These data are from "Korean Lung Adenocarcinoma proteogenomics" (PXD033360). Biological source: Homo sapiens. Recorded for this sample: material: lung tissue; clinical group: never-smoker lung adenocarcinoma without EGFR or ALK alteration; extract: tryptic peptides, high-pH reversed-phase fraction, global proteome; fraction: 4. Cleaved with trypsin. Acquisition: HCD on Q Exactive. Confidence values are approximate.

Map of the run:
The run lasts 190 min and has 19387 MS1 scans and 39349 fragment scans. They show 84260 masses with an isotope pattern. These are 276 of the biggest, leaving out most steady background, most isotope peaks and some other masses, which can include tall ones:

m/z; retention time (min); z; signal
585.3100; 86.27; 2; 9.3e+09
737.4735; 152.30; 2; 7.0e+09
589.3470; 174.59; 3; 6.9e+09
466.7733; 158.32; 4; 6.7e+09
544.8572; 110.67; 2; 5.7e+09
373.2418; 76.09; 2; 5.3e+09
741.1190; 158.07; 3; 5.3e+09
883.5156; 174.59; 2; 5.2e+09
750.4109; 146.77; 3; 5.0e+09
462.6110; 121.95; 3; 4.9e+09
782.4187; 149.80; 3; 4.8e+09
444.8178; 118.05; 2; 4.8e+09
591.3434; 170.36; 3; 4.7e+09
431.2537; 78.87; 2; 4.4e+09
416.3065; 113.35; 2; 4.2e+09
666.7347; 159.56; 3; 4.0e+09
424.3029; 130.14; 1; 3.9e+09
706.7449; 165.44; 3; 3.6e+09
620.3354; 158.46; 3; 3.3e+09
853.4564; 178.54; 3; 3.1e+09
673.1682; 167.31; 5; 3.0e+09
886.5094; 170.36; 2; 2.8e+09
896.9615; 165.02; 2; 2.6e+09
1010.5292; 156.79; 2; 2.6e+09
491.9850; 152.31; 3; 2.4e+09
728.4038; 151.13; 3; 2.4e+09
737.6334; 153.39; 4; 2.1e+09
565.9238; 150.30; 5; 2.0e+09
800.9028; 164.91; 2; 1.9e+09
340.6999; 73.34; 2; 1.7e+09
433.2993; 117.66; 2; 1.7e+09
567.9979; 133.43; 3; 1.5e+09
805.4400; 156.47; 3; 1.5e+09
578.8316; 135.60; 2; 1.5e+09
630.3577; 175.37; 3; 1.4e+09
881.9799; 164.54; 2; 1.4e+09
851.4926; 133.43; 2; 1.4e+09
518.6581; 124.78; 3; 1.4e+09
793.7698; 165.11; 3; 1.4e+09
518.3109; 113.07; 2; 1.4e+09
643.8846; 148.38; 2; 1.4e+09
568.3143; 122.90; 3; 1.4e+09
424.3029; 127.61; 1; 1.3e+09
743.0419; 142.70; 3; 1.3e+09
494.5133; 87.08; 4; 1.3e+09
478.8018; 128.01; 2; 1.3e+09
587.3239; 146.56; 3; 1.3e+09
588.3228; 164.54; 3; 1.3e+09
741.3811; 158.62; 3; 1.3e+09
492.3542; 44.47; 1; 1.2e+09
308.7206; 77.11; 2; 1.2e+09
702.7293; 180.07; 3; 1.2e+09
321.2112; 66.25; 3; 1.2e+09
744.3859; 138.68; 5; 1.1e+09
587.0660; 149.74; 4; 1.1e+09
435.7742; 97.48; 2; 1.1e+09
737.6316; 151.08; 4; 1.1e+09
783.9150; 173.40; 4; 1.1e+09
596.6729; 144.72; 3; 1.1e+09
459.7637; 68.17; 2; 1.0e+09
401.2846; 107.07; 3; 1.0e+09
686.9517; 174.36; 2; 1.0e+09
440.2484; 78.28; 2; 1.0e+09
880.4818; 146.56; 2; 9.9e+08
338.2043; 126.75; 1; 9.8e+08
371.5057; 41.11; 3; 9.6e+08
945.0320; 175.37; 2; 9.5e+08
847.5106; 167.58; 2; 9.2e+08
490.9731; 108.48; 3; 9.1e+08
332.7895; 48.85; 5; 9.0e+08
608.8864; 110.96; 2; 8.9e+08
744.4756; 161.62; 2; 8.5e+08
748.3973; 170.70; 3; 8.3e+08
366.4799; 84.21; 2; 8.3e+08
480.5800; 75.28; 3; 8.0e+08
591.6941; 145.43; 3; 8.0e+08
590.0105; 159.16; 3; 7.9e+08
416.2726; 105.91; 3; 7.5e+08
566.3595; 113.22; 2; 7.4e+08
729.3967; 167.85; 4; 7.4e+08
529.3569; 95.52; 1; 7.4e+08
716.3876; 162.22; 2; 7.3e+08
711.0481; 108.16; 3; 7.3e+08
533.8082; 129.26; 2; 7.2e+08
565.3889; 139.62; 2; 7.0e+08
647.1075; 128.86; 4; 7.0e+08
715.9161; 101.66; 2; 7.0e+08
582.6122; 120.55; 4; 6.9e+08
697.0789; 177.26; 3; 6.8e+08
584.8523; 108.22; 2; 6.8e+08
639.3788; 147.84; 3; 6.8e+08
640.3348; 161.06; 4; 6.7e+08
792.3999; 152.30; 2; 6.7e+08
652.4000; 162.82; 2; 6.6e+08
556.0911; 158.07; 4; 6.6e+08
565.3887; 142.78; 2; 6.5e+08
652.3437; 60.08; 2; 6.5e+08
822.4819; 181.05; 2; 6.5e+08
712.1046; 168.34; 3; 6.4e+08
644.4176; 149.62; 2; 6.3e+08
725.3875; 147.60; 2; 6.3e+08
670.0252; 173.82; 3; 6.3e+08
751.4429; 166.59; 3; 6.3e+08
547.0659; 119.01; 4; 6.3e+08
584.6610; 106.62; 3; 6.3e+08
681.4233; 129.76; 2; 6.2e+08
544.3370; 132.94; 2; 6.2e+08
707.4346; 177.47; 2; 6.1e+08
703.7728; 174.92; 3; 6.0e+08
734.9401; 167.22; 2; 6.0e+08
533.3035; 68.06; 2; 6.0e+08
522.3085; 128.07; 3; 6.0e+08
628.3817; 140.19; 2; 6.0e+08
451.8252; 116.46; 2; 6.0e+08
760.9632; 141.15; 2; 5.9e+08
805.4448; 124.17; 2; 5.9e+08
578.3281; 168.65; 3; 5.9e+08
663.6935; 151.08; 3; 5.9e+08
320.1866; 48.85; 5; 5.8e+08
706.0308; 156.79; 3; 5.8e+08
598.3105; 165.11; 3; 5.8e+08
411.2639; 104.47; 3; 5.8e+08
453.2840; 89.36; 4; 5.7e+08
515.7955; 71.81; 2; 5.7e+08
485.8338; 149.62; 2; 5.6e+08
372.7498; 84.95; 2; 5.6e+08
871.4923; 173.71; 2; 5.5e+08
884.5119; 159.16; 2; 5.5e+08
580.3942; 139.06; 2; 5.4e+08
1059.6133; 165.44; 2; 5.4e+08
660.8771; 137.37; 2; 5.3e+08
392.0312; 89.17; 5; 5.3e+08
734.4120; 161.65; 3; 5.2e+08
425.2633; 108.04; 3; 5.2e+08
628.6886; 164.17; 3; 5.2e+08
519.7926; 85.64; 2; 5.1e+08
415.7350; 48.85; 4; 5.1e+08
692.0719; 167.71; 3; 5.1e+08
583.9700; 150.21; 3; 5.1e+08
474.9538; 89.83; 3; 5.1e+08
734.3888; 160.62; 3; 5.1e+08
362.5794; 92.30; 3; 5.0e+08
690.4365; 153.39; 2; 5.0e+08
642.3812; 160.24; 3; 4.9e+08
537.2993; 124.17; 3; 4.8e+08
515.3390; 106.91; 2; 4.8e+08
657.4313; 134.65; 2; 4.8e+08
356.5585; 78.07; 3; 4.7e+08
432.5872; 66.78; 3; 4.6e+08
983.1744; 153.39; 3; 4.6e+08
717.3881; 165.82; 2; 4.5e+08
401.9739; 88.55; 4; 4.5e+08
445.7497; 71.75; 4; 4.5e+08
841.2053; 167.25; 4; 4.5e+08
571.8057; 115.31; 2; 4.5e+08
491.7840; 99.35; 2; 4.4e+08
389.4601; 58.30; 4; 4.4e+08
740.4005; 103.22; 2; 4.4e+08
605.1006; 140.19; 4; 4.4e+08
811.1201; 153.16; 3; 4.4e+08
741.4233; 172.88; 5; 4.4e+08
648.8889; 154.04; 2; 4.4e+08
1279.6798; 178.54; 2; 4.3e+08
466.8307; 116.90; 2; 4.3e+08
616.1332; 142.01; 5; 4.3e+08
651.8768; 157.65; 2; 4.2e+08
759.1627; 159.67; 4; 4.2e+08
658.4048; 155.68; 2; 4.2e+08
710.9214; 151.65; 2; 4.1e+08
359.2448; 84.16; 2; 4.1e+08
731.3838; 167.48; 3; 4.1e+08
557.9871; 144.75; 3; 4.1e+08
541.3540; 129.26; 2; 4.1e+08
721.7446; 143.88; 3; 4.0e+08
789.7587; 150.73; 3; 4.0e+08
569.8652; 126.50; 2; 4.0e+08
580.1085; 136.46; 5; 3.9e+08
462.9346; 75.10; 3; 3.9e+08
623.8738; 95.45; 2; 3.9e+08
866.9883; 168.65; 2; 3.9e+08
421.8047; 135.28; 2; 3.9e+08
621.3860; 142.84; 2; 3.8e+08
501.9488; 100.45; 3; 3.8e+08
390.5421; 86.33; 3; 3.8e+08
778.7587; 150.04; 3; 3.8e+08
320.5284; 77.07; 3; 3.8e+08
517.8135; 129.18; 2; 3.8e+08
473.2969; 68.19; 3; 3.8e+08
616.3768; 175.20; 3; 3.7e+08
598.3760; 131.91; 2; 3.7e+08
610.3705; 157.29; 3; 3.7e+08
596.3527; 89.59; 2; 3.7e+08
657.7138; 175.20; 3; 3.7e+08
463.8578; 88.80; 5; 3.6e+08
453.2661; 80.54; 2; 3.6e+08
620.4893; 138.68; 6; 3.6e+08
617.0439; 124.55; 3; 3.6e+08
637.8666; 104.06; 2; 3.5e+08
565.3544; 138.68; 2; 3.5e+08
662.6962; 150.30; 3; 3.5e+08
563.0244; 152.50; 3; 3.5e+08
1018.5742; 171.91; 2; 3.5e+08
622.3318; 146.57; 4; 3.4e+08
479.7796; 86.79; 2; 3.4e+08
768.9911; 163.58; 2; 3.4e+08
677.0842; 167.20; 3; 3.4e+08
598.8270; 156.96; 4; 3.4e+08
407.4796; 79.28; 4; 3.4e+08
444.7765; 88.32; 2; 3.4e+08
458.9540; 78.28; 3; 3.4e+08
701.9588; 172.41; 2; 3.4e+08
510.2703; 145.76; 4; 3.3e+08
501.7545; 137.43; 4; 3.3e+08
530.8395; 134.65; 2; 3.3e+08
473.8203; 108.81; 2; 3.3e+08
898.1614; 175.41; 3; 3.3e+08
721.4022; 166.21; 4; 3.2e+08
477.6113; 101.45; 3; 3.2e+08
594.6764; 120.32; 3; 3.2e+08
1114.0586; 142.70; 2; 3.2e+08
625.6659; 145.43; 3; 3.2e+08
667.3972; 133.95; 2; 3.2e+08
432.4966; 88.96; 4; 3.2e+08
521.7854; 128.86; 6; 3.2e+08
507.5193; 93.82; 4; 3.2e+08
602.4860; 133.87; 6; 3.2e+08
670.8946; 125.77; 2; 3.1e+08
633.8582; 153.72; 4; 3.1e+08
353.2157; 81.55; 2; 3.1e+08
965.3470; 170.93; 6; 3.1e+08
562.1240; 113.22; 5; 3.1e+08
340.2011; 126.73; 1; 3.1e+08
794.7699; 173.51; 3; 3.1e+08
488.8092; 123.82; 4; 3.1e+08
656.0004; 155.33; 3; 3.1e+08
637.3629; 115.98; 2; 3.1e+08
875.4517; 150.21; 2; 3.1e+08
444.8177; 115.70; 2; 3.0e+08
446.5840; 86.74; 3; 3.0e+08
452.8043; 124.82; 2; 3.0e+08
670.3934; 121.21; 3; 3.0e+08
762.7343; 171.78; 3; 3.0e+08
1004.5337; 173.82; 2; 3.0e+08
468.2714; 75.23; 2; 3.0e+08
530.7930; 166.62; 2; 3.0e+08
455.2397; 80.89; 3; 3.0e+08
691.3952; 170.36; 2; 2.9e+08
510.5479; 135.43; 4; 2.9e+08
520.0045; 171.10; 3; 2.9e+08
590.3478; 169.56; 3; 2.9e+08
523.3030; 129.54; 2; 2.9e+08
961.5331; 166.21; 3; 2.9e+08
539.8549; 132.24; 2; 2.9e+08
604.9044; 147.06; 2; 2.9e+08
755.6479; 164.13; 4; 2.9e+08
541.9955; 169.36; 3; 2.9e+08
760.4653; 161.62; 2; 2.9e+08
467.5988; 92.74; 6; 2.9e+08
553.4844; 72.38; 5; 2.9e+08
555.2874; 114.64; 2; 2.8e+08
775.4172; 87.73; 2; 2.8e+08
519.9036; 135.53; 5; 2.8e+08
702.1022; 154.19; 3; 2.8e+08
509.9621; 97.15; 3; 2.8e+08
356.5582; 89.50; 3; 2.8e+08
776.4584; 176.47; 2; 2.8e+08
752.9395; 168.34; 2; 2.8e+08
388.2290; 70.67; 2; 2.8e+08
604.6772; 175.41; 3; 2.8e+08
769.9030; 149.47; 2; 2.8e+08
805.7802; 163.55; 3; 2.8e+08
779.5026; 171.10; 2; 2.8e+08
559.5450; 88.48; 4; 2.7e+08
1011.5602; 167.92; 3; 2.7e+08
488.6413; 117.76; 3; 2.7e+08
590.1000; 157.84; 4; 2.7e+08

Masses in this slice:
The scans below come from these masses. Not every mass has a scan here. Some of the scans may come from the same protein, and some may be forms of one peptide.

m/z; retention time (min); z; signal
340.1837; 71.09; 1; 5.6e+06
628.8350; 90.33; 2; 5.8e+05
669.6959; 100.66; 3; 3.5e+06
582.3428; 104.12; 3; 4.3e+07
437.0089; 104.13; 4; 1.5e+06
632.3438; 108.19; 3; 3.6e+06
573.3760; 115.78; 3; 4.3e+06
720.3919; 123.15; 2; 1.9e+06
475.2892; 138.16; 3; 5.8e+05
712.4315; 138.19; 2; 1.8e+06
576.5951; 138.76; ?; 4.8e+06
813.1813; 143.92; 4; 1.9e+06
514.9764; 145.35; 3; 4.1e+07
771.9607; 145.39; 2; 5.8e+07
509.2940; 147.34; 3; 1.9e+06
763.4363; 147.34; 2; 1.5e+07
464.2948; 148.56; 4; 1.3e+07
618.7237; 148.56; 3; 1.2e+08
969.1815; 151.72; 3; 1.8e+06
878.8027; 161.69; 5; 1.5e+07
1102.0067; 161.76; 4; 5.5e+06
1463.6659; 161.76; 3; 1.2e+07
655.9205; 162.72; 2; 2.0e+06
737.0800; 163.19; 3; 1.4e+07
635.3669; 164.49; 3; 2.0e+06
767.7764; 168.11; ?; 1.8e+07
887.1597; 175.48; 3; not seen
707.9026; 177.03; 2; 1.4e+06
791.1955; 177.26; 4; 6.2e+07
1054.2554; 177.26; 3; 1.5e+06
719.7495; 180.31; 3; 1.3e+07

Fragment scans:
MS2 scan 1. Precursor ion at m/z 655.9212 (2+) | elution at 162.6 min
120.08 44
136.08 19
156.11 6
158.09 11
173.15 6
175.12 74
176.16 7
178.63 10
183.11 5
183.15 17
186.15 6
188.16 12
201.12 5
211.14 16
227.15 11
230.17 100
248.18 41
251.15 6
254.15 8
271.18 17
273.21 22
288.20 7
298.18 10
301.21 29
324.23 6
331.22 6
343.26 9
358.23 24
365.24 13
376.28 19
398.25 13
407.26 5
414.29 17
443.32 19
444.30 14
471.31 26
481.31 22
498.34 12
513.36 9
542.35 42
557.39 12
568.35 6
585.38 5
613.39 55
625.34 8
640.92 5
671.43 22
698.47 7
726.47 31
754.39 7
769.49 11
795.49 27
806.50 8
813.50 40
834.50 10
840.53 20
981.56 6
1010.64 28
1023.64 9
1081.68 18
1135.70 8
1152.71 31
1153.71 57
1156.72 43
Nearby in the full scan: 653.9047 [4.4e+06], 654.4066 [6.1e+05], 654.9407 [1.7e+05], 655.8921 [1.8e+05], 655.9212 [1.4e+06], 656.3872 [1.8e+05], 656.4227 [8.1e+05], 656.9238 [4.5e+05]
Peptide call: (+229.16)-AGLAALSPLLR
Reliability: firm
Protein: Isoform 3 of 4-trimethylaminobutyraldehyde dehydrogenase (ALDH9A1, P49189-3)
Ions assigned: 158.09 [y1-NH3], 175.12 [y1], 183.11 [internal LS-H2O], 183.15 [internal PL-CO], 201.12 [internal LS], 211.14 [internal PL], 230.17 [tag ion], 271.18 [y2-NH3], 273.21 [a1], 288.20 [y2], 298.18 [internal LSP], 301.21 [b1], 324.23 [internal PLL], 358.23 [b2], 443.32 [a3], 471.31 [b3], 481.31 [y4-NH3], 498.34 [y4], 542.35 [b4], 568.35 [y5-NH3], 585.38 [y5], 613.39 [b5], 726.47 [b6], 769.49 [y7], 795.49 [b7-H2O], 813.50 [b7], 840.53 [y8], 1010.64 [y10], 1023.64 [b9]

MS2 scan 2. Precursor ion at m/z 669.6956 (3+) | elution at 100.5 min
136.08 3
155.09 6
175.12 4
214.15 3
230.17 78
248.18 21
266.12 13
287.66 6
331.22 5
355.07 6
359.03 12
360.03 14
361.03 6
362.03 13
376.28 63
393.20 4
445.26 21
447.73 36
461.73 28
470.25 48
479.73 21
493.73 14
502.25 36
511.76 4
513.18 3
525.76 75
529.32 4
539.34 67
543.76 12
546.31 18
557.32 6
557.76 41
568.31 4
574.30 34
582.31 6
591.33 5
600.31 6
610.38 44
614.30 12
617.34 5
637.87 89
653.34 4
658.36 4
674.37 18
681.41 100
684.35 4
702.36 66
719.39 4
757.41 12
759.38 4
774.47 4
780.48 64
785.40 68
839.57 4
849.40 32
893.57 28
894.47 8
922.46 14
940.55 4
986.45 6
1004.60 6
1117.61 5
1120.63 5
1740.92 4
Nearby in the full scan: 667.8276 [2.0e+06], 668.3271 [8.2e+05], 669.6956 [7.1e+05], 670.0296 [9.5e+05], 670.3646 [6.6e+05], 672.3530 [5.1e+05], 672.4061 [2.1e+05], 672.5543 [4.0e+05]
Peptide call: (+229.16)-TNEQM(+15.99)HQLVAAYK(+229.16)
Reliability: firm
Protein: Annexin A6 (ANXA6, P08133)
Ions assigned: 136.08 [Y immonium], 230.17 [tag ion], 266.12 [internal HQ], 331.22 [b1], 376.28 [y1], 445.26 [b2], 493.73 [b6 2+], 539.34 [y2], 546.31 [a3], 557.76 [b7 2+], 574.30 [b3], 610.38 [y3], 614.30 [b8 2+], 674.37 [a4], 681.41 [y4], 684.35 [b4-H2O], 702.36 [b4], 780.48 [y5], 785.40 [b5-CH4SO], 849.40 [b5], 893.57 [y6], 922.46 [b6-CH4SO], 986.45 [b6], 1004.60 [y7-NH3]

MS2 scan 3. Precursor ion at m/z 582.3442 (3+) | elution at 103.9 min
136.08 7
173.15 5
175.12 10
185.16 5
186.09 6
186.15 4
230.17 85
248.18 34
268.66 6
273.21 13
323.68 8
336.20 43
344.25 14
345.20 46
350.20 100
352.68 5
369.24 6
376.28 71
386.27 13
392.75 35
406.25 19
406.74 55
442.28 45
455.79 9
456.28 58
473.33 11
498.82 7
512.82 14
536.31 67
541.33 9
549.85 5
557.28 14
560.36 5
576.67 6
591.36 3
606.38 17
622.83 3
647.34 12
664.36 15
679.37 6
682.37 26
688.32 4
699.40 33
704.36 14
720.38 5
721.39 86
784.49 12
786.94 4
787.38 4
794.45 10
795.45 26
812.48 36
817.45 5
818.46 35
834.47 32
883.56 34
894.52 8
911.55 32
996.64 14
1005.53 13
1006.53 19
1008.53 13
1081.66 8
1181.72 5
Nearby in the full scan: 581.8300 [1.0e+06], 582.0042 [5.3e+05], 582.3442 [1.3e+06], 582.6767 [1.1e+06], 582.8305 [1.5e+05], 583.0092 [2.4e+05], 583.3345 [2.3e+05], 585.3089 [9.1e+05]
Peptide call: (+229.16)-RPSEIVIGQC(+57.02)K(+229.16)
Reliability: firm
Protein: Histidine-rich glycoprotein (HRG, P04196)
Ions assigned: 186.09 [internal GQ], 230.17 [tag ion], 268.66 [y2 2+], 350.20 [b4 2+], 352.68 [y4-NH3 2+], 376.28 [y1], 386.27 [b1], 406.74 [b5 2+], 456.28 [b6 2+], 512.82 [b7 2+], 536.31 [y2], 541.33 [b8 2+], 576.67 [p-NH3 3+], 647.34 [y3-NH3], 664.36 [y3], 682.37 [b4-NH3], 699.40 [b4], 704.36 [y4-NH3], 721.39 [y4], 784.49 [a5], 795.45 [b5-NH3], 812.48 [b5], 817.45 [y5-NH3], 834.47 [y5], 883.56 [a6], 894.52 [b6-NH3], 911.55 [b6], 1081.66 [b8]

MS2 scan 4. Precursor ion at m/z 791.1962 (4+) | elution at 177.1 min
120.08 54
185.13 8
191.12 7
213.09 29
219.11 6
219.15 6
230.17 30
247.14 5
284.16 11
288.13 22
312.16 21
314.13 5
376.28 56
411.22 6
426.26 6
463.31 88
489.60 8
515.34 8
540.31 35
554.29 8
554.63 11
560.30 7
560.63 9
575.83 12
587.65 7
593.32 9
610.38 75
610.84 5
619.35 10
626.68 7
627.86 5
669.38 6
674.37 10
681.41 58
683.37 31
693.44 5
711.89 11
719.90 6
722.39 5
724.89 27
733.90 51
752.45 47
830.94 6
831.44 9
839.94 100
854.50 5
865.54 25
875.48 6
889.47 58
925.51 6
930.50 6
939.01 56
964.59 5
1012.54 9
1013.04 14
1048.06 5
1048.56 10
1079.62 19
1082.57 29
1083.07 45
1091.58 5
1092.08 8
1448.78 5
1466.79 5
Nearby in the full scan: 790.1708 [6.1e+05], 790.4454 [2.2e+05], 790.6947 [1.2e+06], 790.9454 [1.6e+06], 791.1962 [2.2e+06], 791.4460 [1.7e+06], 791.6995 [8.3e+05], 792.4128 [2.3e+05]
Peptide call: (+229.16)-RGIHSAIDASQTPDVVFASILAAFSK(+229.16) picked at isotope +2
Reliability: firm
Protein: Adenylate kinase 2, mitochondrial (AK2, P54819)
Ions assigned: 120.08 [F immonium], 185.13 [internal AI], 191.12 [internal FA-CO], 213.09 [internal PD], 219.11 [internal FA], 219.15 [internal VF-CO], 230.17 [tag ion], 247.14 [internal VF], 312.16 [internal PDV], 314.13 [internal TPD], 376.28 [y1], 411.22 [internal PDVV], 426.26 [b6 2+], 463.31 [y2], 489.60 [b12 3+], 540.31 [b8 2+], 560.30 [b14 3+], 560.63 [b14 3+ isotope], 575.83 [b9 2+], 593.32 [b15 3+], 610.38 [y3], 619.35 [b10 2+], 674.37 [b11-H2O 2+], 681.41 [y4], 683.37 [b11 2+], 693.44 [b4], 724.89 [b12-H2O 2+], 733.90 [b12 2+], 752.45 [y5], 830.94 [b14-H2O 2+], 831.44 [b14-H2O 2+ isotope], 839.94 [b14 2+], 865.54 [y6], 889.47 [b15 2+], 930.50 [b16-NH3 2+], 939.01 [b16 2+], 964.59 [b7], 1012.54 [b17 2+], 1013.04 [b17 2+ isotope], 1048.06 [b18 2+], 1048.56 [b18 2+ isotope], 1079.62 [b8], 1082.57 [b19-H2O 2+], 1083.07 [b19-NH3 2+], 1091.58 [b19 2+], 1092.08 [b19 2+ isotope], 1448.78 [b12-H2O], 1466.79 [b12]

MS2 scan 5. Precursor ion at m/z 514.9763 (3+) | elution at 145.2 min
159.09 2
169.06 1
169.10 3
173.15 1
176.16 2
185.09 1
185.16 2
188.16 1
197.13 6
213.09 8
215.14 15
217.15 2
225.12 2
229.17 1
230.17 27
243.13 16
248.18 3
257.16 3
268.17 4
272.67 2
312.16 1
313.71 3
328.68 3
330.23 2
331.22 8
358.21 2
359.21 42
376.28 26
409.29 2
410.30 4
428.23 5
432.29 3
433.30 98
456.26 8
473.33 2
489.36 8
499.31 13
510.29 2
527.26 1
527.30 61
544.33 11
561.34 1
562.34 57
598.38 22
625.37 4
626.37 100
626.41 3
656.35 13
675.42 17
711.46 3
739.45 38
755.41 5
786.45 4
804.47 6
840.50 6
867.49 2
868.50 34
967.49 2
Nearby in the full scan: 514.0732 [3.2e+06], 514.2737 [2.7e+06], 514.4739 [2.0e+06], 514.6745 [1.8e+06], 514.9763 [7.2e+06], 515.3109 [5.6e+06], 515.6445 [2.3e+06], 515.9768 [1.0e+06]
Peptide call: (+229.16)-EPAVLELEGK(+229.16)
Reliability: firm
Protein: Adenylyl cyclase-associated protein 1 (CAP1, Q01518)
Ions assigned: 169.10 [internal PA], 215.14 [internal LE-CO], 217.15 [y2 2+], 225.12 [internal LE-H2O], 230.17 [tag ion], 243.13 [internal LE], 268.17 [internal PAV], 272.67 [y3-H2O 2+], 331.22 [a1], 359.21 [b1], 376.28 [y1], 433.30 [y2], 456.26 [b2], 499.31 [a3], 510.29 [internal PAVLE], 527.30 [b3], 544.33 [y8 2+], 562.34 [y3], 598.38 [a4], 626.37 [b4], 675.42 [y4], 711.46 [a5], 739.45 [b5], 786.45 [y5-H2O], 804.47 [y5], 840.50 [a6], 868.50 [b6]

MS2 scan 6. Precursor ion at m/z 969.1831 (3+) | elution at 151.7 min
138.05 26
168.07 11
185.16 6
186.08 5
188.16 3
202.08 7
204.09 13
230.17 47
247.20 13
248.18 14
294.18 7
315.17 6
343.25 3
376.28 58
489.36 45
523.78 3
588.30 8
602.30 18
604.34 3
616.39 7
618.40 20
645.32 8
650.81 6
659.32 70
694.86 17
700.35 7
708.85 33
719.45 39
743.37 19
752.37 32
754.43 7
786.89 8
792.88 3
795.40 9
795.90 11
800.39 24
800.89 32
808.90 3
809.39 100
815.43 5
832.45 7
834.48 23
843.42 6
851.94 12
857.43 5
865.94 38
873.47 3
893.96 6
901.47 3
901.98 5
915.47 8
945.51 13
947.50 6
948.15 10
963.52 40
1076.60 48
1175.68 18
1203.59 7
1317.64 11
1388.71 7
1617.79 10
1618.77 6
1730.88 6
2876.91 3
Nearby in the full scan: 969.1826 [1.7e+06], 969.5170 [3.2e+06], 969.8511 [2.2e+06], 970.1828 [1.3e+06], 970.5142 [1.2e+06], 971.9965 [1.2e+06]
Peptide call: (+229.16)-W(+31.99)RVENQENVSNLVIEDTELK(+229.16)
Reliability: good
Protein: Adenylyl cyclase-associated protein 1 (CAP1, Q01518)
Ions assigned: 202.08 [internal SN], 230.17 [tag ion], 315.17 [internal SNL], 376.28 [y1], 489.36 [y2], 602.30 [b7 2+], 604.34 [b2], 618.40 [y3], 650.81 [b8-NH3 2+], 659.32 [b8 2+], 700.35 [b9-NH3 2+], 708.85 [b9 2+], 719.45 [y4], 743.37 [b10-H2O 2+], 752.37 [b10 2+], 800.39 [b11-H2O 2+], 800.89 [b11-NH3 2+], 809.39 [b11 2+], 815.43 [b4-NH3], 832.45 [b4], 834.48 [y5], 857.43 [b12-NH3 2+], 865.94 [b12 2+], 915.47 [b13 2+], 945.51 [y6-H2O], 963.52 [y6], 1076.60 [y7], 1175.68 [y8], 1203.59 [b7], 1317.64 [b8], 1617.79 [b11], 1730.88 [b12]

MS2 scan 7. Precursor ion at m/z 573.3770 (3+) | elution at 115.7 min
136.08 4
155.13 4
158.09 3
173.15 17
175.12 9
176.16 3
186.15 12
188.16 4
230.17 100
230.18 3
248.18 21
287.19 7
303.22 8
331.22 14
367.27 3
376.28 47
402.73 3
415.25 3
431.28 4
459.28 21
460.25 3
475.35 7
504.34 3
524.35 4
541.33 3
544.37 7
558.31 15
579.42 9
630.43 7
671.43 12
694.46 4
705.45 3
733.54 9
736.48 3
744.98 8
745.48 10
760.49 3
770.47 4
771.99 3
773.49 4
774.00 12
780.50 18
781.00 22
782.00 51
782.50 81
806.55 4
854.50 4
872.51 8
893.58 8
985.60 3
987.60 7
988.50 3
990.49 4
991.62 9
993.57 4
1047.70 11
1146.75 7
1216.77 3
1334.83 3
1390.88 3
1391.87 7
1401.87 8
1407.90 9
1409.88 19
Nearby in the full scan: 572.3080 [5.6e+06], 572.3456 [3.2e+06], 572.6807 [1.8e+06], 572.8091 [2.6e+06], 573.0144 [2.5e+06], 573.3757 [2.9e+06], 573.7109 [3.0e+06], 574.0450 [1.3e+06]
Peptide call: (+229.16)-TQLVSNLK(+229.16)K(+229.16)
Reliability: firm
Protein: Aspartate aminotransferase, mitochondrial (GOT2, P00505)
Ions assigned: 230.17 [tag ion], 303.22 [a1], 331.22 [b1], 367.27 [y2 2+], 376.28 [y1], 431.28 [a2], 459.28 [b2], 524.35 [y5 2+], 544.37 [a3], 630.43 [y7 2+], 671.43 [b4], 694.46 [y8 2+], 733.54 [y2], 854.50 [b6-H2O], 872.51 [b6], 985.60 [b7], 1047.70 [y5], 1146.75 [y6]

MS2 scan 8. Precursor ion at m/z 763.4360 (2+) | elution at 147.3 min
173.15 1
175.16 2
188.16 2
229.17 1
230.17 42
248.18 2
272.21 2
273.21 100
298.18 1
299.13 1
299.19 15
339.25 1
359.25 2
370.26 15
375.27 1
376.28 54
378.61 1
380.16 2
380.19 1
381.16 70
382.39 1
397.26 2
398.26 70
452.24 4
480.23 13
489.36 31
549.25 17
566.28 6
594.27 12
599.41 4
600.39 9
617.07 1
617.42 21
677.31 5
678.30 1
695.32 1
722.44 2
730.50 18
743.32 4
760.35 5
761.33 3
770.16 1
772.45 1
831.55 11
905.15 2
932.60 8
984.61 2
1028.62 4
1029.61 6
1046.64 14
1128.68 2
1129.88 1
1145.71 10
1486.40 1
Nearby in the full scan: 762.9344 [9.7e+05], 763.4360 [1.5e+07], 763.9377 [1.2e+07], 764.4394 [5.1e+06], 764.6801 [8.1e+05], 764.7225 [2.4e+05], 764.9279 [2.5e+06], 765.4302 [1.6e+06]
Peptide call: (+229.16)-C(+47.98)VNTTLQIK(+229.16)
Reliability: good
Protein: Adenylyl cyclase-associated protein 1 (CAP1, Q01518)
Ions assigned: 230.17 [tag ion], 359.25 [y1-NH3], 376.28 [y1], 381.16 [b1], 452.24 [a2], 480.23 [b2], 489.36 [y2], 566.28 [a3], 594.27 [b3], 599.41 [y3-H2O], 600.39 [y3-NH3], 617.42 [y3], 677.31 [b4-H2O], 695.32 [b4], 730.50 [y4], 831.55 [y5], 932.60 [y6], 1028.62 [y7-H2O], 1029.61 [y7-NH3], 1046.64 [y7], 1128.68 [y8-NH3], 1145.71 [y8]

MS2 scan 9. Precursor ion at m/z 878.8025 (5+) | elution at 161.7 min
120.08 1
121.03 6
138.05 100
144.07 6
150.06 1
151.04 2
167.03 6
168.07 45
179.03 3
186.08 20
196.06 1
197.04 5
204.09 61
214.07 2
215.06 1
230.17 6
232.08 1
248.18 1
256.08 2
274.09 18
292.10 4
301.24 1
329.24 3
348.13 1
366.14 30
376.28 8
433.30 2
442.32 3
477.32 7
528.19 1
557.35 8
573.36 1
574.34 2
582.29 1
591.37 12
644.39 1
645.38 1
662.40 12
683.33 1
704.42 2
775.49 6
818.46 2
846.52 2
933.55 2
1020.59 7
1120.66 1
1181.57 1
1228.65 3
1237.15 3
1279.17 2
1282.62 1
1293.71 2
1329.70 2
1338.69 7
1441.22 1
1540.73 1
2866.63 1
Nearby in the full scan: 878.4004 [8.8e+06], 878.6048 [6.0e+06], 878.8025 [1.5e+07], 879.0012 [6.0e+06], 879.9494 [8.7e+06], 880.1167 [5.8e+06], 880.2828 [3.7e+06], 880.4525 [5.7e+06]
Peptide call: (+229.16)-VIDFNC(+57.02)TTSSVSSALANTK(+229.16) plus an N-glycan near 1915 Da; its composition is open, taking the precursor as the M+2 isotope peak
Reliability: good
Protein: Histidine-rich glycoprotein (HRG, P04196)
Ions assigned: 120.08 [F immonium], 138.05 [ox HexNAc fragment], 144.07 [ox HexNAc fragment], 168.07 [ox HexNAc-2H2O], 186.08 [ox HexNAc-H2O], 204.09 [ox HexNAc], 230.17 [tag ion], 301.24 [a1], 329.24 [b1], 366.14 [ox HexHexNAc], 376.28 [y1], 442.32 [b2], 477.32 [y2], 528.19 [ox Hex2HexNAc], 557.35 [b3], 573.36 [y3-H2O], 574.34 [y3-NH3], 591.37 [y3], 644.39 [y4-H2O], 645.38 [y4-NH3], 662.40 [y4], 704.42 [b4], 775.49 [y5], 818.46 [b5], 846.52 [y6], 933.55 [y7], 1020.59 [y8], 1237.15 [Y0 2+], 1293.71 [y11], 1338.69 [Y1 2+]

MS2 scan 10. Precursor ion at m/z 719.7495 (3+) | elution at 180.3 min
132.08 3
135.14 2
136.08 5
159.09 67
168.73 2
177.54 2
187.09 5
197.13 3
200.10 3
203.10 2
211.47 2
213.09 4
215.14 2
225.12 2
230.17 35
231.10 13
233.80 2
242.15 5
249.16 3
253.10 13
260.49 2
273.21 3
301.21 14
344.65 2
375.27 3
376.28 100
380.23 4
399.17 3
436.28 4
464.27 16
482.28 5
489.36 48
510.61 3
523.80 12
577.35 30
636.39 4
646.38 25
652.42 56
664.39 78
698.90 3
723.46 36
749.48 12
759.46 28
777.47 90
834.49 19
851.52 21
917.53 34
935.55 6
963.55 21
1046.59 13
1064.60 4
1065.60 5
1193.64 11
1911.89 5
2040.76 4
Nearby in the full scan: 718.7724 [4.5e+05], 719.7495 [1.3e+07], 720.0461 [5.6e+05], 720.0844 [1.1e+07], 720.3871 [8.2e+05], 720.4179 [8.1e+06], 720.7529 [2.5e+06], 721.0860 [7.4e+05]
Peptide call: (+229.16)-AYLSIWTELQAYIK(+229.16)
Reliability: firm
Protein: Adenylyl cyclase-associated protein 1 (CAP1, Q01518)
Ions assigned: 136.08 [Y immonium], 159.09 [W immonium], 200.10 [internal QA], 203.10 [internal TE-CO], 213.09 [internal TE-H2O], 230.17 [tag ion], 231.10 [internal TE], 242.15 [internal LQ], 273.21 [a1], 301.21 [b1], 376.28 [y1], 436.28 [a2], 464.27 [b2], 489.36 [y2], 577.35 [b3], 636.39 [a4], 646.38 [b4-H2O], 652.42 [y3], 664.39 [b4], 723.46 [y4], 749.48 [a5], 759.46 [b5-H2O], 777.47 [b5], 834.49 [y5-NH3], 851.52 [y5], 935.55 [a6], 963.55 [b6], 1046.59 [b7-H2O], 1064.60 [b7], 1065.60 [b7 isotope], 1193.64 [b8]

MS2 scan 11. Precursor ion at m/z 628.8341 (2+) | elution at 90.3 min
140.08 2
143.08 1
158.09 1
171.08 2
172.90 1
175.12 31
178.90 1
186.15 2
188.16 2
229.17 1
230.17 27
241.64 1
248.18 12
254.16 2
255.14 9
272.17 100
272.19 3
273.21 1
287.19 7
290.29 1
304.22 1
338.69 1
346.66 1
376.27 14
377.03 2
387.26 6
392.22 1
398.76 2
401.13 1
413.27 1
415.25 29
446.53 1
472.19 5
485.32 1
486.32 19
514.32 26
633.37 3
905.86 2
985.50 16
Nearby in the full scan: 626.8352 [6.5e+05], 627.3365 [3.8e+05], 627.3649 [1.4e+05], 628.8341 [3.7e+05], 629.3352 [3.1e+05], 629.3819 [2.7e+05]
Peptide call: (+229.16)-GQVPMQDPR
Reliability: good
Protein: Cleavage stimulation factor subunit 2 (CSTF2, P33240)
Ions assigned: 158.09 [y1-NH3], 175.12 [y1], 230.17 [tag ion], 254.16 [y2-H2O], 255.14 [y2-NH3], 272.17 [y2], 287.19 [b1], 387.26 [a2], 415.25 [b2], 472.19 [internal PMQD], 486.32 [a3], 514.32 [b3], 985.50 [b7]

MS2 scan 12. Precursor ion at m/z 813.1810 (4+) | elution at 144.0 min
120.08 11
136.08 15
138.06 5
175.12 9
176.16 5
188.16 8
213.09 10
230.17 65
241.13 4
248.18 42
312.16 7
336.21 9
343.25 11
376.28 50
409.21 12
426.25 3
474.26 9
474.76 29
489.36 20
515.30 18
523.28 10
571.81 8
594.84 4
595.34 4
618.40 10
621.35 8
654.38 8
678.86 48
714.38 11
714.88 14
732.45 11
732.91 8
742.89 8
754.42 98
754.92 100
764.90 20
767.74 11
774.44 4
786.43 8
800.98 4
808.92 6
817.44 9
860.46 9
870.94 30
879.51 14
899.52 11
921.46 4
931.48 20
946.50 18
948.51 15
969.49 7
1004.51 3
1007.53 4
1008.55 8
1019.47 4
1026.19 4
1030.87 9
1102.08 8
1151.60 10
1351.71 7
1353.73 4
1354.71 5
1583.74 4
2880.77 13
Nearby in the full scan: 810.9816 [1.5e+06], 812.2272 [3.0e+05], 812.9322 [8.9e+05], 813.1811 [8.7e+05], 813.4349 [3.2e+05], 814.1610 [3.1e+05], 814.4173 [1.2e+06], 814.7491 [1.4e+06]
Peptide call: (+229.16)-LGDRYNPPVDATPDTRELEFNEIK(+229.16) picked at isotope +2
Reliability: firm
Protein: DDB1- and CUL4-associated factor 11 (DCAF11, Q8TEB1)
Ions assigned: 120.08 [F immonium], 136.08 [Y immonium], 213.09 [internal PD], 230.17 [tag ion], 312.16 [internal PVD], 336.21 [b4 2+], 343.25 [b1], 376.28 [y1], 409.21 [internal PPVD], 474.76 [b6 2+], 489.36 [y2], 515.30 [b3], 523.28 [b7 2+], 571.81 [b8 2+], 618.40 [y3], 621.35 [b9 2+], 654.38 [b4-NH3], 678.86 [b10 2+], 714.38 [b11 2+], 714.88 [b11 2+ isotope], 732.45 [y4], 754.42 [y10 2+], 754.92 [y10 2+ isotope], 764.90 [b12 2+], 817.44 [b5-NH3], 860.46 [y12 2+], 870.94 [b14 2+], 879.51 [y5], 921.46 [b15 2+], 931.48 [b6-NH3], 946.50 [y14 2+], 948.51 [b6], 1008.55 [y6], 1102.08 [y17 2+]

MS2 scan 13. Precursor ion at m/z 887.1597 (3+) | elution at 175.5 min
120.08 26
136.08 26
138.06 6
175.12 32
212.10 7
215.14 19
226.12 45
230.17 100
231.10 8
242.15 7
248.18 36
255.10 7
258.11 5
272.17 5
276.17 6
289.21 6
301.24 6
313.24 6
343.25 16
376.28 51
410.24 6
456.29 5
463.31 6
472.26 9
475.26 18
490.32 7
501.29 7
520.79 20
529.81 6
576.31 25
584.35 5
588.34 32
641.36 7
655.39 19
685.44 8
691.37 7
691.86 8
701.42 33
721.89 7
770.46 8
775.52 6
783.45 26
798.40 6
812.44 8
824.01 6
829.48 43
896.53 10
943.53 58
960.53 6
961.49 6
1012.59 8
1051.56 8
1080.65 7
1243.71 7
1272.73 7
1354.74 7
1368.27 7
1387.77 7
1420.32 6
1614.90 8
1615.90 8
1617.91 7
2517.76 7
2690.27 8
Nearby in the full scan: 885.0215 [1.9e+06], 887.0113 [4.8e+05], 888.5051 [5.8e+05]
Peptide call: (+229.16)-NMLLQNPQLAYALLQAQVVM(+15.99)R
Reliability: good
Protein: Cleavage stimulation factor subunit 2 (CSTF2, P33240) (or a close relative)
Ions assigned: 136.08 [Y immonium], 175.12 [y1], 230.17 [tag ion], 410.24 [internal PQLA], 456.29 [y4-CH4SO], 475.26 [b2], 584.35 [y5-CH4SO], 588.34 [b3], 655.39 [y6-CH4SO], 701.42 [b4], 783.45 [y7-CH4SO], 829.48 [b5], 896.53 [y8-CH4SO], 943.53 [b6], 960.53 [y8], 1080.65 [y10-CH4SO], 1243.71 [y11-CH4SO]

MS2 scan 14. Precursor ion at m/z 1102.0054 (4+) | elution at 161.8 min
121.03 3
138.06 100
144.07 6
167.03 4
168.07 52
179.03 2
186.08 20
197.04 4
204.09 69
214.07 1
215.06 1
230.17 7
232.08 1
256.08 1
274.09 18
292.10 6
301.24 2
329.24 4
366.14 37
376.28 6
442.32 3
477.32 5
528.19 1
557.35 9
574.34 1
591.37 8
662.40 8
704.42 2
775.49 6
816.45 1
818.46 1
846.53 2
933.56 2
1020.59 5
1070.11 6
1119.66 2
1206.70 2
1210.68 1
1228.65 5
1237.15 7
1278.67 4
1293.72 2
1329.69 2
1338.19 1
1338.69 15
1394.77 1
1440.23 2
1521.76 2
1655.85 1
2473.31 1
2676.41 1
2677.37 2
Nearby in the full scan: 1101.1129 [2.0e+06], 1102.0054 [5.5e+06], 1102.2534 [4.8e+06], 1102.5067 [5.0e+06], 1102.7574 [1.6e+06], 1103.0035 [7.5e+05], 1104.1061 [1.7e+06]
Peptide call: (+229.16)-VIDFNC(+57.02)TTSSVSSALANTK(+229.16) plus an N-glycan near 1931 Da; its composition is open, taking the precursor as the M+1 isotope peak
Reliability: good
Protein: Histidine-rich glycoprotein (HRG, P04196)
Ions assigned: 138.06 [ox HexNAc fragment], 144.07 [ox HexNAc fragment], 168.07 [ox HexNAc-2H2O], 186.08 [ox HexNAc-H2O], 204.09 [ox HexNAc], 230.17 [tag ion], 301.24 [a1], 329.24 [b1], 366.14 [ox HexHexNAc], 376.28 [y1], 442.32 [b2], 477.32 [y2], 528.19 [ox Hex2HexNAc], 557.35 [b3], 574.34 [y3-NH3], 591.37 [y3], 662.40 [y4], 704.42 [b4], 775.49 [y5], 818.46 [b5], 846.53 [y6], 933.56 [y7], 1020.59 [y8], 1119.66 [y9], 1206.70 [y10], 1237.15 [Y0 2+], 1293.72 [y11], 1338.69 [Y1 2+], 1394.77 [y12], 1440.23 [Y2 2+], 1655.85 [y14], 2473.31 [Y0], 2676.41 [Y1]

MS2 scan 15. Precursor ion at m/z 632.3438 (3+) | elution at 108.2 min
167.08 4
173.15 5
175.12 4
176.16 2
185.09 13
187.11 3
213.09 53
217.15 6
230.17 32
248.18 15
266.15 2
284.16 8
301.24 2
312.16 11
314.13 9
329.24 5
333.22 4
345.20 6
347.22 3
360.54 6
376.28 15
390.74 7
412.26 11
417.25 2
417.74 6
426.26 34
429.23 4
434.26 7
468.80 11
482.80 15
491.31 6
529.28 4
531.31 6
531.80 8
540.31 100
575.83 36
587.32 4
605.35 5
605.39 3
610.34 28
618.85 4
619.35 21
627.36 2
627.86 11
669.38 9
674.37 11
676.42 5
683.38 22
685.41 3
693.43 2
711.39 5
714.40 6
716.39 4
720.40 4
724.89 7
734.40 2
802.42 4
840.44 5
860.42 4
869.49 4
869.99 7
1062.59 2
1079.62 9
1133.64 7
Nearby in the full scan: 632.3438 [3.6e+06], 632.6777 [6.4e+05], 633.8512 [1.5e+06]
Peptide call: (+229.16)-RGIHSAIDASQTPDVV
Reliability: firm
Protein: Adenylate kinase 2, mitochondrial (AK2, P54819)
Ions assigned: 185.09 [internal PD-CO], 213.09 [internal PD], 217.15 [y2], 230.17 [tag ion], 312.16 [internal PDV], 314.13 [internal TPD], 347.22 [b4 2+], 390.74 [b5 2+], 417.25 [b6-H2O 2+], 417.74 [b6-NH3 2+], 426.26 [b6 2+], 429.23 [y4], 482.80 [b7 2+], 531.31 [b8-H2O 2+], 531.80 [b8-NH3 2+], 540.31 [b8 2+], 575.83 [b9 2+], 610.34 [b10-H2O 2+], 619.35 [b10 2+], 674.37 [b11-H2O 2+], 683.38 [b11 2+], 693.43 [b4], 724.89 [b12-H2O 2+], 1062.59 [b8-NH3], 1079.62 [b8]

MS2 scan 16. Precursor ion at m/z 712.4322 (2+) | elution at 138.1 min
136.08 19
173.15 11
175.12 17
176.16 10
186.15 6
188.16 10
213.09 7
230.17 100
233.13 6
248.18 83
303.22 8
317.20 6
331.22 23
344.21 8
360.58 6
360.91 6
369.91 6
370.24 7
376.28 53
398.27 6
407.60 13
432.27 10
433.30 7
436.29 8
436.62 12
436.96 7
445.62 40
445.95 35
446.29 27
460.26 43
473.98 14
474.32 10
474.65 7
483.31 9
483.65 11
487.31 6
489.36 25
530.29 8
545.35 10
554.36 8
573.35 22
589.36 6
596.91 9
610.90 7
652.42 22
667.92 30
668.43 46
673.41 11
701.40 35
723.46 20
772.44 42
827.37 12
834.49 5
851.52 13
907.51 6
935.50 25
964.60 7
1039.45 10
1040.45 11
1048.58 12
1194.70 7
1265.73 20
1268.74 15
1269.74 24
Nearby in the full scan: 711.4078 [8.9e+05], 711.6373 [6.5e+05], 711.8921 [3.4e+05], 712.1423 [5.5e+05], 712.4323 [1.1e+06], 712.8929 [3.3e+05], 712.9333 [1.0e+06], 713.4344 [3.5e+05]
Relative to scan 10, the neutral mass is about 733.38 Da lighter. Shared peaks include that scan's y1, y2, y3, y4 and y5. Shifted by that mass: scan 10's b7 to 331.22 (b1 here), b8 to 460.26 (b2 here).
Peptide call: (+229.16)-TELQAYIK(+229.16)
Reliability: firm
Protein: Adenylyl cyclase-associated protein 1 (CAP1, Q01518)
Ions assigned: 136.08 [Y immonium], 230.17 [tag ion], 303.22 [a1], 331.22 [b1], 376.28 [y1], 432.27 [a2], 460.26 [b2], 489.36 [y2], 545.35 [a3], 573.35 [b3], 652.42 [y3], 673.41 [a4], 701.40 [b4], 723.46 [y4], 772.44 [b5], 834.49 [y5-NH3], 851.52 [y5], 907.51 [a6], 935.50 [b6], 964.60 [y6], 1048.58 [b7]

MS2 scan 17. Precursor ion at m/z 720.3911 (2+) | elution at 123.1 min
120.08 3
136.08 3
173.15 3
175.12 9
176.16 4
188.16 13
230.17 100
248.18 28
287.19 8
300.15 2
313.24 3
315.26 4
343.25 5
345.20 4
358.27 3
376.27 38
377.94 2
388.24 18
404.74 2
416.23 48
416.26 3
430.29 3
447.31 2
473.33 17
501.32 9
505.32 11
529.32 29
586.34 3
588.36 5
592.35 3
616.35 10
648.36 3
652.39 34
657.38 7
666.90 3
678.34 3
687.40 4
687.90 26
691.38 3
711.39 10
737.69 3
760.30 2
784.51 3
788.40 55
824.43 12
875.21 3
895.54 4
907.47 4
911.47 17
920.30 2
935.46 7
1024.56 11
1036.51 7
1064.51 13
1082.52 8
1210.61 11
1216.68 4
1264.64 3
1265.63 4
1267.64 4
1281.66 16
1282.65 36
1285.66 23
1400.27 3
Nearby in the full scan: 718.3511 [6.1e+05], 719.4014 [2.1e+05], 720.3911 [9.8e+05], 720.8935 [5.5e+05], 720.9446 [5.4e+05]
Peptide call: (+229.16)-GELSGDFEK(+229.16)
Reliability: firm
Protein: Annexin A6 (ANXA6, P08133)
Ions assigned: 120.08 [F immonium], 230.17 [tag ion], 287.19 [b1], 358.27 [y1-H2O], 376.27 [y1], 388.24 [a2], 416.23 [b2], 501.32 [a3], 505.32 [y2], 529.32 [b3], 588.36 [a4], 616.35 [b4], 652.39 [y3], 711.39 [p-H2O 2+], 788.40 [b6], 824.43 [y5], 907.47 [a7], 911.47 [y6], 935.46 [b7], 1024.56 [y7], 1036.51 [a8], 1064.51 [b8]

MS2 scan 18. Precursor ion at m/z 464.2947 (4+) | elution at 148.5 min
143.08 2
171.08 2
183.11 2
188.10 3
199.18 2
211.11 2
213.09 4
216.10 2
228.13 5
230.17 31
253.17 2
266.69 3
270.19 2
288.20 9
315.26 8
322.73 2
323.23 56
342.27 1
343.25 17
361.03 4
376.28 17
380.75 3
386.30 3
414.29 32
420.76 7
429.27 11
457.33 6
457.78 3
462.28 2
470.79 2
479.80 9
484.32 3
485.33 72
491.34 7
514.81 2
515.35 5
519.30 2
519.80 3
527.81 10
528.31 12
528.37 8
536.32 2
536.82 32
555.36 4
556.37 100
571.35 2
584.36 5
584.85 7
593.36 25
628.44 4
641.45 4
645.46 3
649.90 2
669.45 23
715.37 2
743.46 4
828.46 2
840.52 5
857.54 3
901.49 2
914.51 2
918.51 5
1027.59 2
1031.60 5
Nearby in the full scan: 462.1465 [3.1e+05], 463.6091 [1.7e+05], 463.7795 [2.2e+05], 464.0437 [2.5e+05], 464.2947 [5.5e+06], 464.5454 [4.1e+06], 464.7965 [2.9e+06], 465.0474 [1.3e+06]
Peptide call: (+229.16)-IAAAILNTPDLRK(+229.16)
Reliability: firm
Protein: Aspartate aminotransferase, mitochondrial (GOT2, P00505)
Ions assigned: 143.08 [internal AA], 188.10 [internal NT-CO], 213.09 [internal PD], 216.10 [internal NT], 228.13 [internal LN], 230.17 [tag ion], 266.69 [y2 2+], 270.19 [internal LR], 315.26 [a1], 323.23 [y3 2+], 343.25 [b1], 376.28 [y1], 380.75 [y4 2+], 386.30 [a2], 414.29 [b2], 420.76 [y5-NH3 2+], 429.27 [y5 2+], 457.33 [a3], 470.79 [y6-H2O 2+], 479.80 [y6 2+], 485.33 [b3], 515.35 [y2-NH3], 527.81 [y7-H2O 2+], 528.31 [y7-NH3 2+], 528.37 [a4], 536.82 [y7 2+], 556.37 [b4], 584.36 [y8-H2O 2+], 584.85 [y8-NH3 2+], 593.36 [y8 2+], 628.44 [y3-NH3], 641.45 [a5], 645.46 [y3], 649.90 [y9 2+], 669.45 [b5], 743.46 [y4-NH3], 840.52 [y5-NH3], 857.54 [y5]

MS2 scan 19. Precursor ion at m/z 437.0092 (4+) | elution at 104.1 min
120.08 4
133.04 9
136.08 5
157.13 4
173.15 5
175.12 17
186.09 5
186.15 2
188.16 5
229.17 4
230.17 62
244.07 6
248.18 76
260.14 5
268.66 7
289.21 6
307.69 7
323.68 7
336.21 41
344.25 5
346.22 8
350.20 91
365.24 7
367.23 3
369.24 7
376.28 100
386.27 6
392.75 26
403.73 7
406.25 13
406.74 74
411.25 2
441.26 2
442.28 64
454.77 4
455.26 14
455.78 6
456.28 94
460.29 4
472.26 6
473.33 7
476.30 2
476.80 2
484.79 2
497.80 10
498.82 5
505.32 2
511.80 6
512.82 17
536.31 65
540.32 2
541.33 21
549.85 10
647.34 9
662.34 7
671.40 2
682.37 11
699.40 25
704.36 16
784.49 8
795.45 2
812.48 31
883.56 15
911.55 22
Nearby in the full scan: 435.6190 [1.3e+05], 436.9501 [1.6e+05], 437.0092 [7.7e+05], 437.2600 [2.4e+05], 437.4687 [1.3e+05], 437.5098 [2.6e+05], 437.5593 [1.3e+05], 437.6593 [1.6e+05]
Same neutral mass as scan 3, in a different charge state and at about the same time. Shared peaks include scan 3's b5 2+, b6, b6 2+, b7 2+, b8 2+, y1, y2 and y2 2+.
Peptide call: (+229.16)-RPSEIVIGQC(+57.02)K(+229.16)
Reliability: firm
Protein: Histidine-rich glycoprotein (HRG, P04196)
Ions assigned: 133.04 [C(cam) immonium], 186.09 [internal GQ], 230.17 [tag ion], 260.14 [y2-NH3 2+], 268.66 [y2 2+], 350.20 [b4 2+], 376.28 [y1], 386.27 [b1], 406.74 [b5 2+], 456.28 [b6 2+], 512.82 [b7 2+], 536.31 [y2], 541.33 [b8 2+], 647.34 [y3-NH3], 671.40 [a4], 682.37 [b4-NH3], 699.40 [b4], 704.36 [y4-NH3], 784.49 [a5], 795.45 [b5-NH3], 812.48 [b5], 883.56 [a6], 911.55 [b6]

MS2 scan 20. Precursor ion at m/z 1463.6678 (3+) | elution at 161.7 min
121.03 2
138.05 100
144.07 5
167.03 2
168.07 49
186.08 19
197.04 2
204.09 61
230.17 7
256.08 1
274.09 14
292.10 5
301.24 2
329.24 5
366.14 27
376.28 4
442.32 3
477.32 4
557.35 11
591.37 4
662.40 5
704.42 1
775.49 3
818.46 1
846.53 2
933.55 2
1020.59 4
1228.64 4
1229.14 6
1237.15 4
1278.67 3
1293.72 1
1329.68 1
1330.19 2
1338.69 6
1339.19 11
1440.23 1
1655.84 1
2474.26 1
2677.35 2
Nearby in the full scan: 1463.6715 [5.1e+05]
Peptide call: (+229.16)-VIDFN(+1913.68)C(+57.02)TTSSVSSALANTK(+229.16) picked at isotope +2
Reliability: good
Protein: Histidine-rich glycoprotein (HRG, P04196)
Ions assigned: 138.05 [ox HexNAc fragment], 144.07 [ox HexNAc fragment], 168.07 [ox HexNAc-2H2O], 186.08 [ox HexNAc-H2O], 204.09 [ox HexNAc], 230.17 [tag ion], 274.09 [ox NeuAc-H2O], 292.10 [ox NeuAc], 301.24 [a1], 329.24 [b1], 366.14 [ox HexHexNAc], 376.28 [y1], 442.32 [b2], 477.32 [y2], 557.35 [b3], 591.37 [y3], 662.40 [y4], 704.42 [b4], 775.49 [y5], 818.46 [b5], 846.53 [y6], 933.55 [y7], 1020.59 [y8], 1237.15 [Y0 2+], 1293.72 [y11], 1338.69 [Y1 2+], 1339.19 [Y1 2+ isotope], 1440.23 [Y2 2+], 1655.84 [y14]

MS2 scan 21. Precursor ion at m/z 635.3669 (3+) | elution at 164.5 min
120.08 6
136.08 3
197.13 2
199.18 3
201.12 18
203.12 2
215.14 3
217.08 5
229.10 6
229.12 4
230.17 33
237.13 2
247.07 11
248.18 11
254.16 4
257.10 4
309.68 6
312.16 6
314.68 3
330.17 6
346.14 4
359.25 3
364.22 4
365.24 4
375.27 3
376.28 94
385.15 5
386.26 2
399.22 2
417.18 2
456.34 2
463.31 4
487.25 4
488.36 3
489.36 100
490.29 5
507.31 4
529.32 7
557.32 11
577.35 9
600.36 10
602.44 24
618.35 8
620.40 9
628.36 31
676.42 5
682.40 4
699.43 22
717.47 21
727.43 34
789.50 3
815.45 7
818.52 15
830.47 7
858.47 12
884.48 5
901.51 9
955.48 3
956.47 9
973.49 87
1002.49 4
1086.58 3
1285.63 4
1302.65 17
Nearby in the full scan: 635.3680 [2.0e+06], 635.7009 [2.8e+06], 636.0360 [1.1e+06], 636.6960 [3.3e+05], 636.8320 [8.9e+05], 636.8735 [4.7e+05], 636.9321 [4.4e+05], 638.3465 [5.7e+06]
Peptide call: RPFGVAVMDITDIIK(+229.16)
Reliability: firm
Protein: Dedicator of cytokinesis protein 2 (DOCK2, Q92608)
Ions assigned: 120.08 [F immonium], 197.13 [internal IT-H2O], 201.12 [internal DI-CO], 215.14 [internal IT], 217.08 [internal TD], 229.12 [internal DI], 230.17 [tag ion], 237.13 [b2-NH3], 247.07 [internal MD], 254.16 [b2], 312.16 [internal DIT-H2O], 314.68 [b6 2+], 330.17 [internal DIT], 346.14 [internal VMD], 359.25 [y1-NH3], 364.22 [b7 2+], 376.28 [y1], 417.18 [internal AVMD], 487.25 [b9 2+], 489.36 [y2], 529.32 [a5], 557.32 [b5], 600.36 [a6], 602.44 [y3], 628.36 [b6], 699.43 [a7], 717.47 [y4], 727.43 [b7], 818.52 [y5], 830.47 [a8], 858.47 [b8], 955.48 [b9-H2O], 956.47 [b9-NH3], 973.49 [b9], 1086.58 [b10], 1285.63 [b12-NH3], 1302.65 [b12]

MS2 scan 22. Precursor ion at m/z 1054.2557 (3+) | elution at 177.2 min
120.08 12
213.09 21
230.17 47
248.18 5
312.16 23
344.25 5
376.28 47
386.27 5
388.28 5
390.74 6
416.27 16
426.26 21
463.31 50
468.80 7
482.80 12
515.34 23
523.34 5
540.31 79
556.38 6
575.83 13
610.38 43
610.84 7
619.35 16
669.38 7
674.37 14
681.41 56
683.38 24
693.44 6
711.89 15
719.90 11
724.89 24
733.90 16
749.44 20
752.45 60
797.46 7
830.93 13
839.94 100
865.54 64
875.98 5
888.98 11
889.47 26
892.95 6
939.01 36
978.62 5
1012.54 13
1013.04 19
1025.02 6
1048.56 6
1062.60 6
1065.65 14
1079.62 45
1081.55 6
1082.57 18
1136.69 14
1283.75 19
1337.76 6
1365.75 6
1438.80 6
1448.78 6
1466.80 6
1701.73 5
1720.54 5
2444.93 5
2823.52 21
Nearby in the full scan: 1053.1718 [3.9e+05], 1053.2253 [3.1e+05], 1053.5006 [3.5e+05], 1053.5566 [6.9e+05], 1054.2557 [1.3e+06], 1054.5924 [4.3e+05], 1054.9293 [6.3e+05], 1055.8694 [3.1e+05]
Peptide call: (+229.16)-RGIHSAIDASQTPDVVFASILAAFSK(+229.16) picked at isotope +1
Reliability: firm
Protein: Adenylate kinase 2, mitochondrial (AK2, P54819)
Ions assigned: 120.08 [F immonium], 213.09 [internal PD], 230.17 [tag ion], 312.16 [internal PDV], 376.28 [y1], 386.27 [b1], 390.74 [b5 2+], 426.26 [b6 2+], 463.31 [y2], 482.80 [b7 2+], 540.31 [b8 2+], 556.38 [b3], 575.83 [b9 2+], 610.38 [y3], 619.35 [b10 2+], 674.37 [b11-H2O 2+], 681.41 [y4], 683.38 [b11 2+], 693.44 [b4], 724.89 [b12-H2O 2+], 733.90 [b12 2+], 752.45 [y5], 830.93 [b14-H2O 2+], 839.94 [b14 2+], 865.54 [y6], 889.47 [b15 2+], 939.01 [b16 2+], 978.62 [y7], 1012.54 [b17 2+], 1013.04 [b17 2+ isotope], 1062.60 [b8-NH3], 1065.65 [y8], 1079.62 [b8], 1082.57 [b19-H2O 2+], 1136.69 [y9], 1283.75 [y10], 1337.76 [a11], 1365.75 [b11], 1438.80 [a12], 1448.78 [b12-H2O], 1466.80 [b12]

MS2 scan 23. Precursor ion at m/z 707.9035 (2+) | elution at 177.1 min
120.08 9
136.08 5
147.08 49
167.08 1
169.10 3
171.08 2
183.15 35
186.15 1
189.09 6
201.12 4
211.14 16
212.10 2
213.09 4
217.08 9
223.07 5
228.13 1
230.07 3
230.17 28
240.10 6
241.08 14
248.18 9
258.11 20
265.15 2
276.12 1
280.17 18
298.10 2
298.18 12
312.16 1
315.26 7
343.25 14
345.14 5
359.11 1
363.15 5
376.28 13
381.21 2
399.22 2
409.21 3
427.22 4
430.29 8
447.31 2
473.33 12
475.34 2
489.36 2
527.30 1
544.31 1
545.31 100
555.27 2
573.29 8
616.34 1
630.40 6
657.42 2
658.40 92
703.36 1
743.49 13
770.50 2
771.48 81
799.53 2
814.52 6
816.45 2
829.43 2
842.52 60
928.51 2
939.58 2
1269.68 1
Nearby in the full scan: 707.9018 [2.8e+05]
Peptide call: (+229.16)-LSDLLAPISEQ
Reliability: firm
Protein: Adenylyl cyclase-associated protein 1 (CAP1, Q01518)
Ions assigned: 147.08 [y1], 169.10 [internal AP], 183.15 [internal PI-CO], 189.09 [internal SE-CO], 201.12 [internal IS], 211.14 [internal PI], 217.08 [internal SE], 230.17 [tag ion], 258.11 [y2-H2O], 276.12 [y2], 280.17 [internal PIS-H2O], 298.18 [internal PIS], 315.26 [a1], 343.25 [b1], 345.14 [y3-H2O], 363.15 [y3], 427.22 [internal PISE], 430.29 [b2], 527.30 [b3-H2O], 545.31 [b3], 555.27 [y5-H2O], 573.29 [y5], 630.40 [a4], 658.40 [b4], 743.49 [a5], 771.48 [b5], 814.52 [a6], 842.52 [b6], 939.58 [b7]

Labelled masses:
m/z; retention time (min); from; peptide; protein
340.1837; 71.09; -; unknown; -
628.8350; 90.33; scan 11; (+229.16)-GQVPMQDPR; CSTF2
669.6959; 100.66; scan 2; (+229.16)-TNEQM(+15.99)HQLVAAYK(+229.16); ANXA6
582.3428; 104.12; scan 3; (+229.16)-RPSEIVIGQC(+57.02)K(+229.16); HRG
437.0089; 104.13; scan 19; (+229.16)-RPSEIVIGQC(+57.02)K(+229.16); HRG
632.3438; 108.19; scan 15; (+229.16)-RGIHSAIDASQTPDVV; AK2
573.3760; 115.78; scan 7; (+229.16)-TQLVSNLK(+229.16)K(+229.16); GOT2
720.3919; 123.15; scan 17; (+229.16)-GELSGDFEK(+229.16); ANXA6
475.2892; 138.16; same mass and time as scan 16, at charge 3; (+229.16)-TELQAYIK(+229.16); CAP1
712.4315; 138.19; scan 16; (+229.16)-TELQAYIK(+229.16); CAP1
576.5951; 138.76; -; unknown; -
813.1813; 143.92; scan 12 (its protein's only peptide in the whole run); (+229.16)-LGDRYNPPVDATPDTRELEFNEIK(+229.16) picked at isotope +2; DCAF11 (rests on one peptide)
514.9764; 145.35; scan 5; (+229.16)-EPAVLELEGK(+229.16); CAP1
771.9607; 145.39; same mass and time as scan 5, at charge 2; (+229.16)-EPAVLELEGK(+229.16); CAP1
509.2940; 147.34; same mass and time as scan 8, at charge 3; (+229.16)-C(+47.98)VNTTLQIK(+229.16); CAP1
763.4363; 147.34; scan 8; (+229.16)-C(+47.98)VNTTLQIK(+229.16); CAP1
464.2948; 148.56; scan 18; (+229.16)-IAAAILNTPDLRK(+229.16); GOT2
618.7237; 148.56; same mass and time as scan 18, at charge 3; (+229.16)-IAAAILNTPDLRK(+229.16); GOT2
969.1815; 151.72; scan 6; (+229.16)-W(+31.99)RVENQENVSNLVIEDTELK(+229.16); CAP1
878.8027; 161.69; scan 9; (+229.16)-VIDFNC(+57.02)TTSSVSSALANTK(+229.16) plus an N-glycan near 1915 Da; its composition is open, taking the precursor as the M+2 isotope peak; HRG
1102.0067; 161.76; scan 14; (+229.16)-VIDFNC(+57.02)TTSSVSSALANTK(+229.16) with an N-glycan of about 1931 Da, composition not settled, taking the precursor as the M+1 isotope peak; HRG
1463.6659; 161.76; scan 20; (+229.16)-VIDFN(+1913.68)C(+57.02)TTSSVSSALANTK(+229.16) picked at isotope +2; HRG
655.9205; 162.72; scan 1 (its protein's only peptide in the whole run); (+229.16)-AGLAALSPLLR; ALDH9A1 (rests on one peptide)
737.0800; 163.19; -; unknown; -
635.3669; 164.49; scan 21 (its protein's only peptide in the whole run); RPFGVAVMDITDIIK(+229.16); DOCK2 (rests on one peptide)
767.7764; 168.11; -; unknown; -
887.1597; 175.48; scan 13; (+229.16)-NMLLQNPQLAYALLQAQVVM(+15.99)R; CSTF2 (or a close relative)
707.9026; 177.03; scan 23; (+229.16)-LSDLLAPISEQ; CAP1
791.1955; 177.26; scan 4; (+229.16)-RGIHSAIDASQTPDVVFASILAAFSK(+229.16) picked at isotope +2; AK2
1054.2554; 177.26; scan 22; (+229.16)-RGIHSAIDASQTPDVVFASILAAFSK(+229.16) picked at isotope +1; AK2
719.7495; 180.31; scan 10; (+229.16)-AYLSIWTELQAYIK(+229.16); CAP1

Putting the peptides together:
- Scans 2 and 17: 2 peptides of Annexin A6 (ANXA6, P08133). These scans cover residues 123-135 and 232-240 of its 673 residues.
- Scans 3, 9, 14, 19 and 20: 2 peptides of Histidine-rich glycoprotein (HRG, P04196). These scans cover residues 96-106 and 121-139 of its 525 residues.
- Scans 4, 15 and 22: 2 peptides of Adenylate kinase 2, mitochondrial (AK2, P54819). These scans cover residues 204-229 of its 239 residues.
- Scans 5, 6, 8, 10, 16 and 23: 6 peptides of Adenylyl cyclase-associated protein 1 (CAP1, Q01518). These scans cover residues 101-111, 185-198, 318-327, 329-348 and 356-364 of its 475 residues.
- Scans 7 and 18: 2 peptides of Aspartate aminotransferase, mitochondrial (GOT2, P00505). These scans cover residues 326-338 and 356-364 of its 430 residues.
- Scans 11 and 13: 2 peptides of Cleavage stimulation factor subunit 2 (CSTF2, P33240). These scans cover residues 160-180 and 295-303 of its 577 residues. 1 of the peptides could also come from a close relative.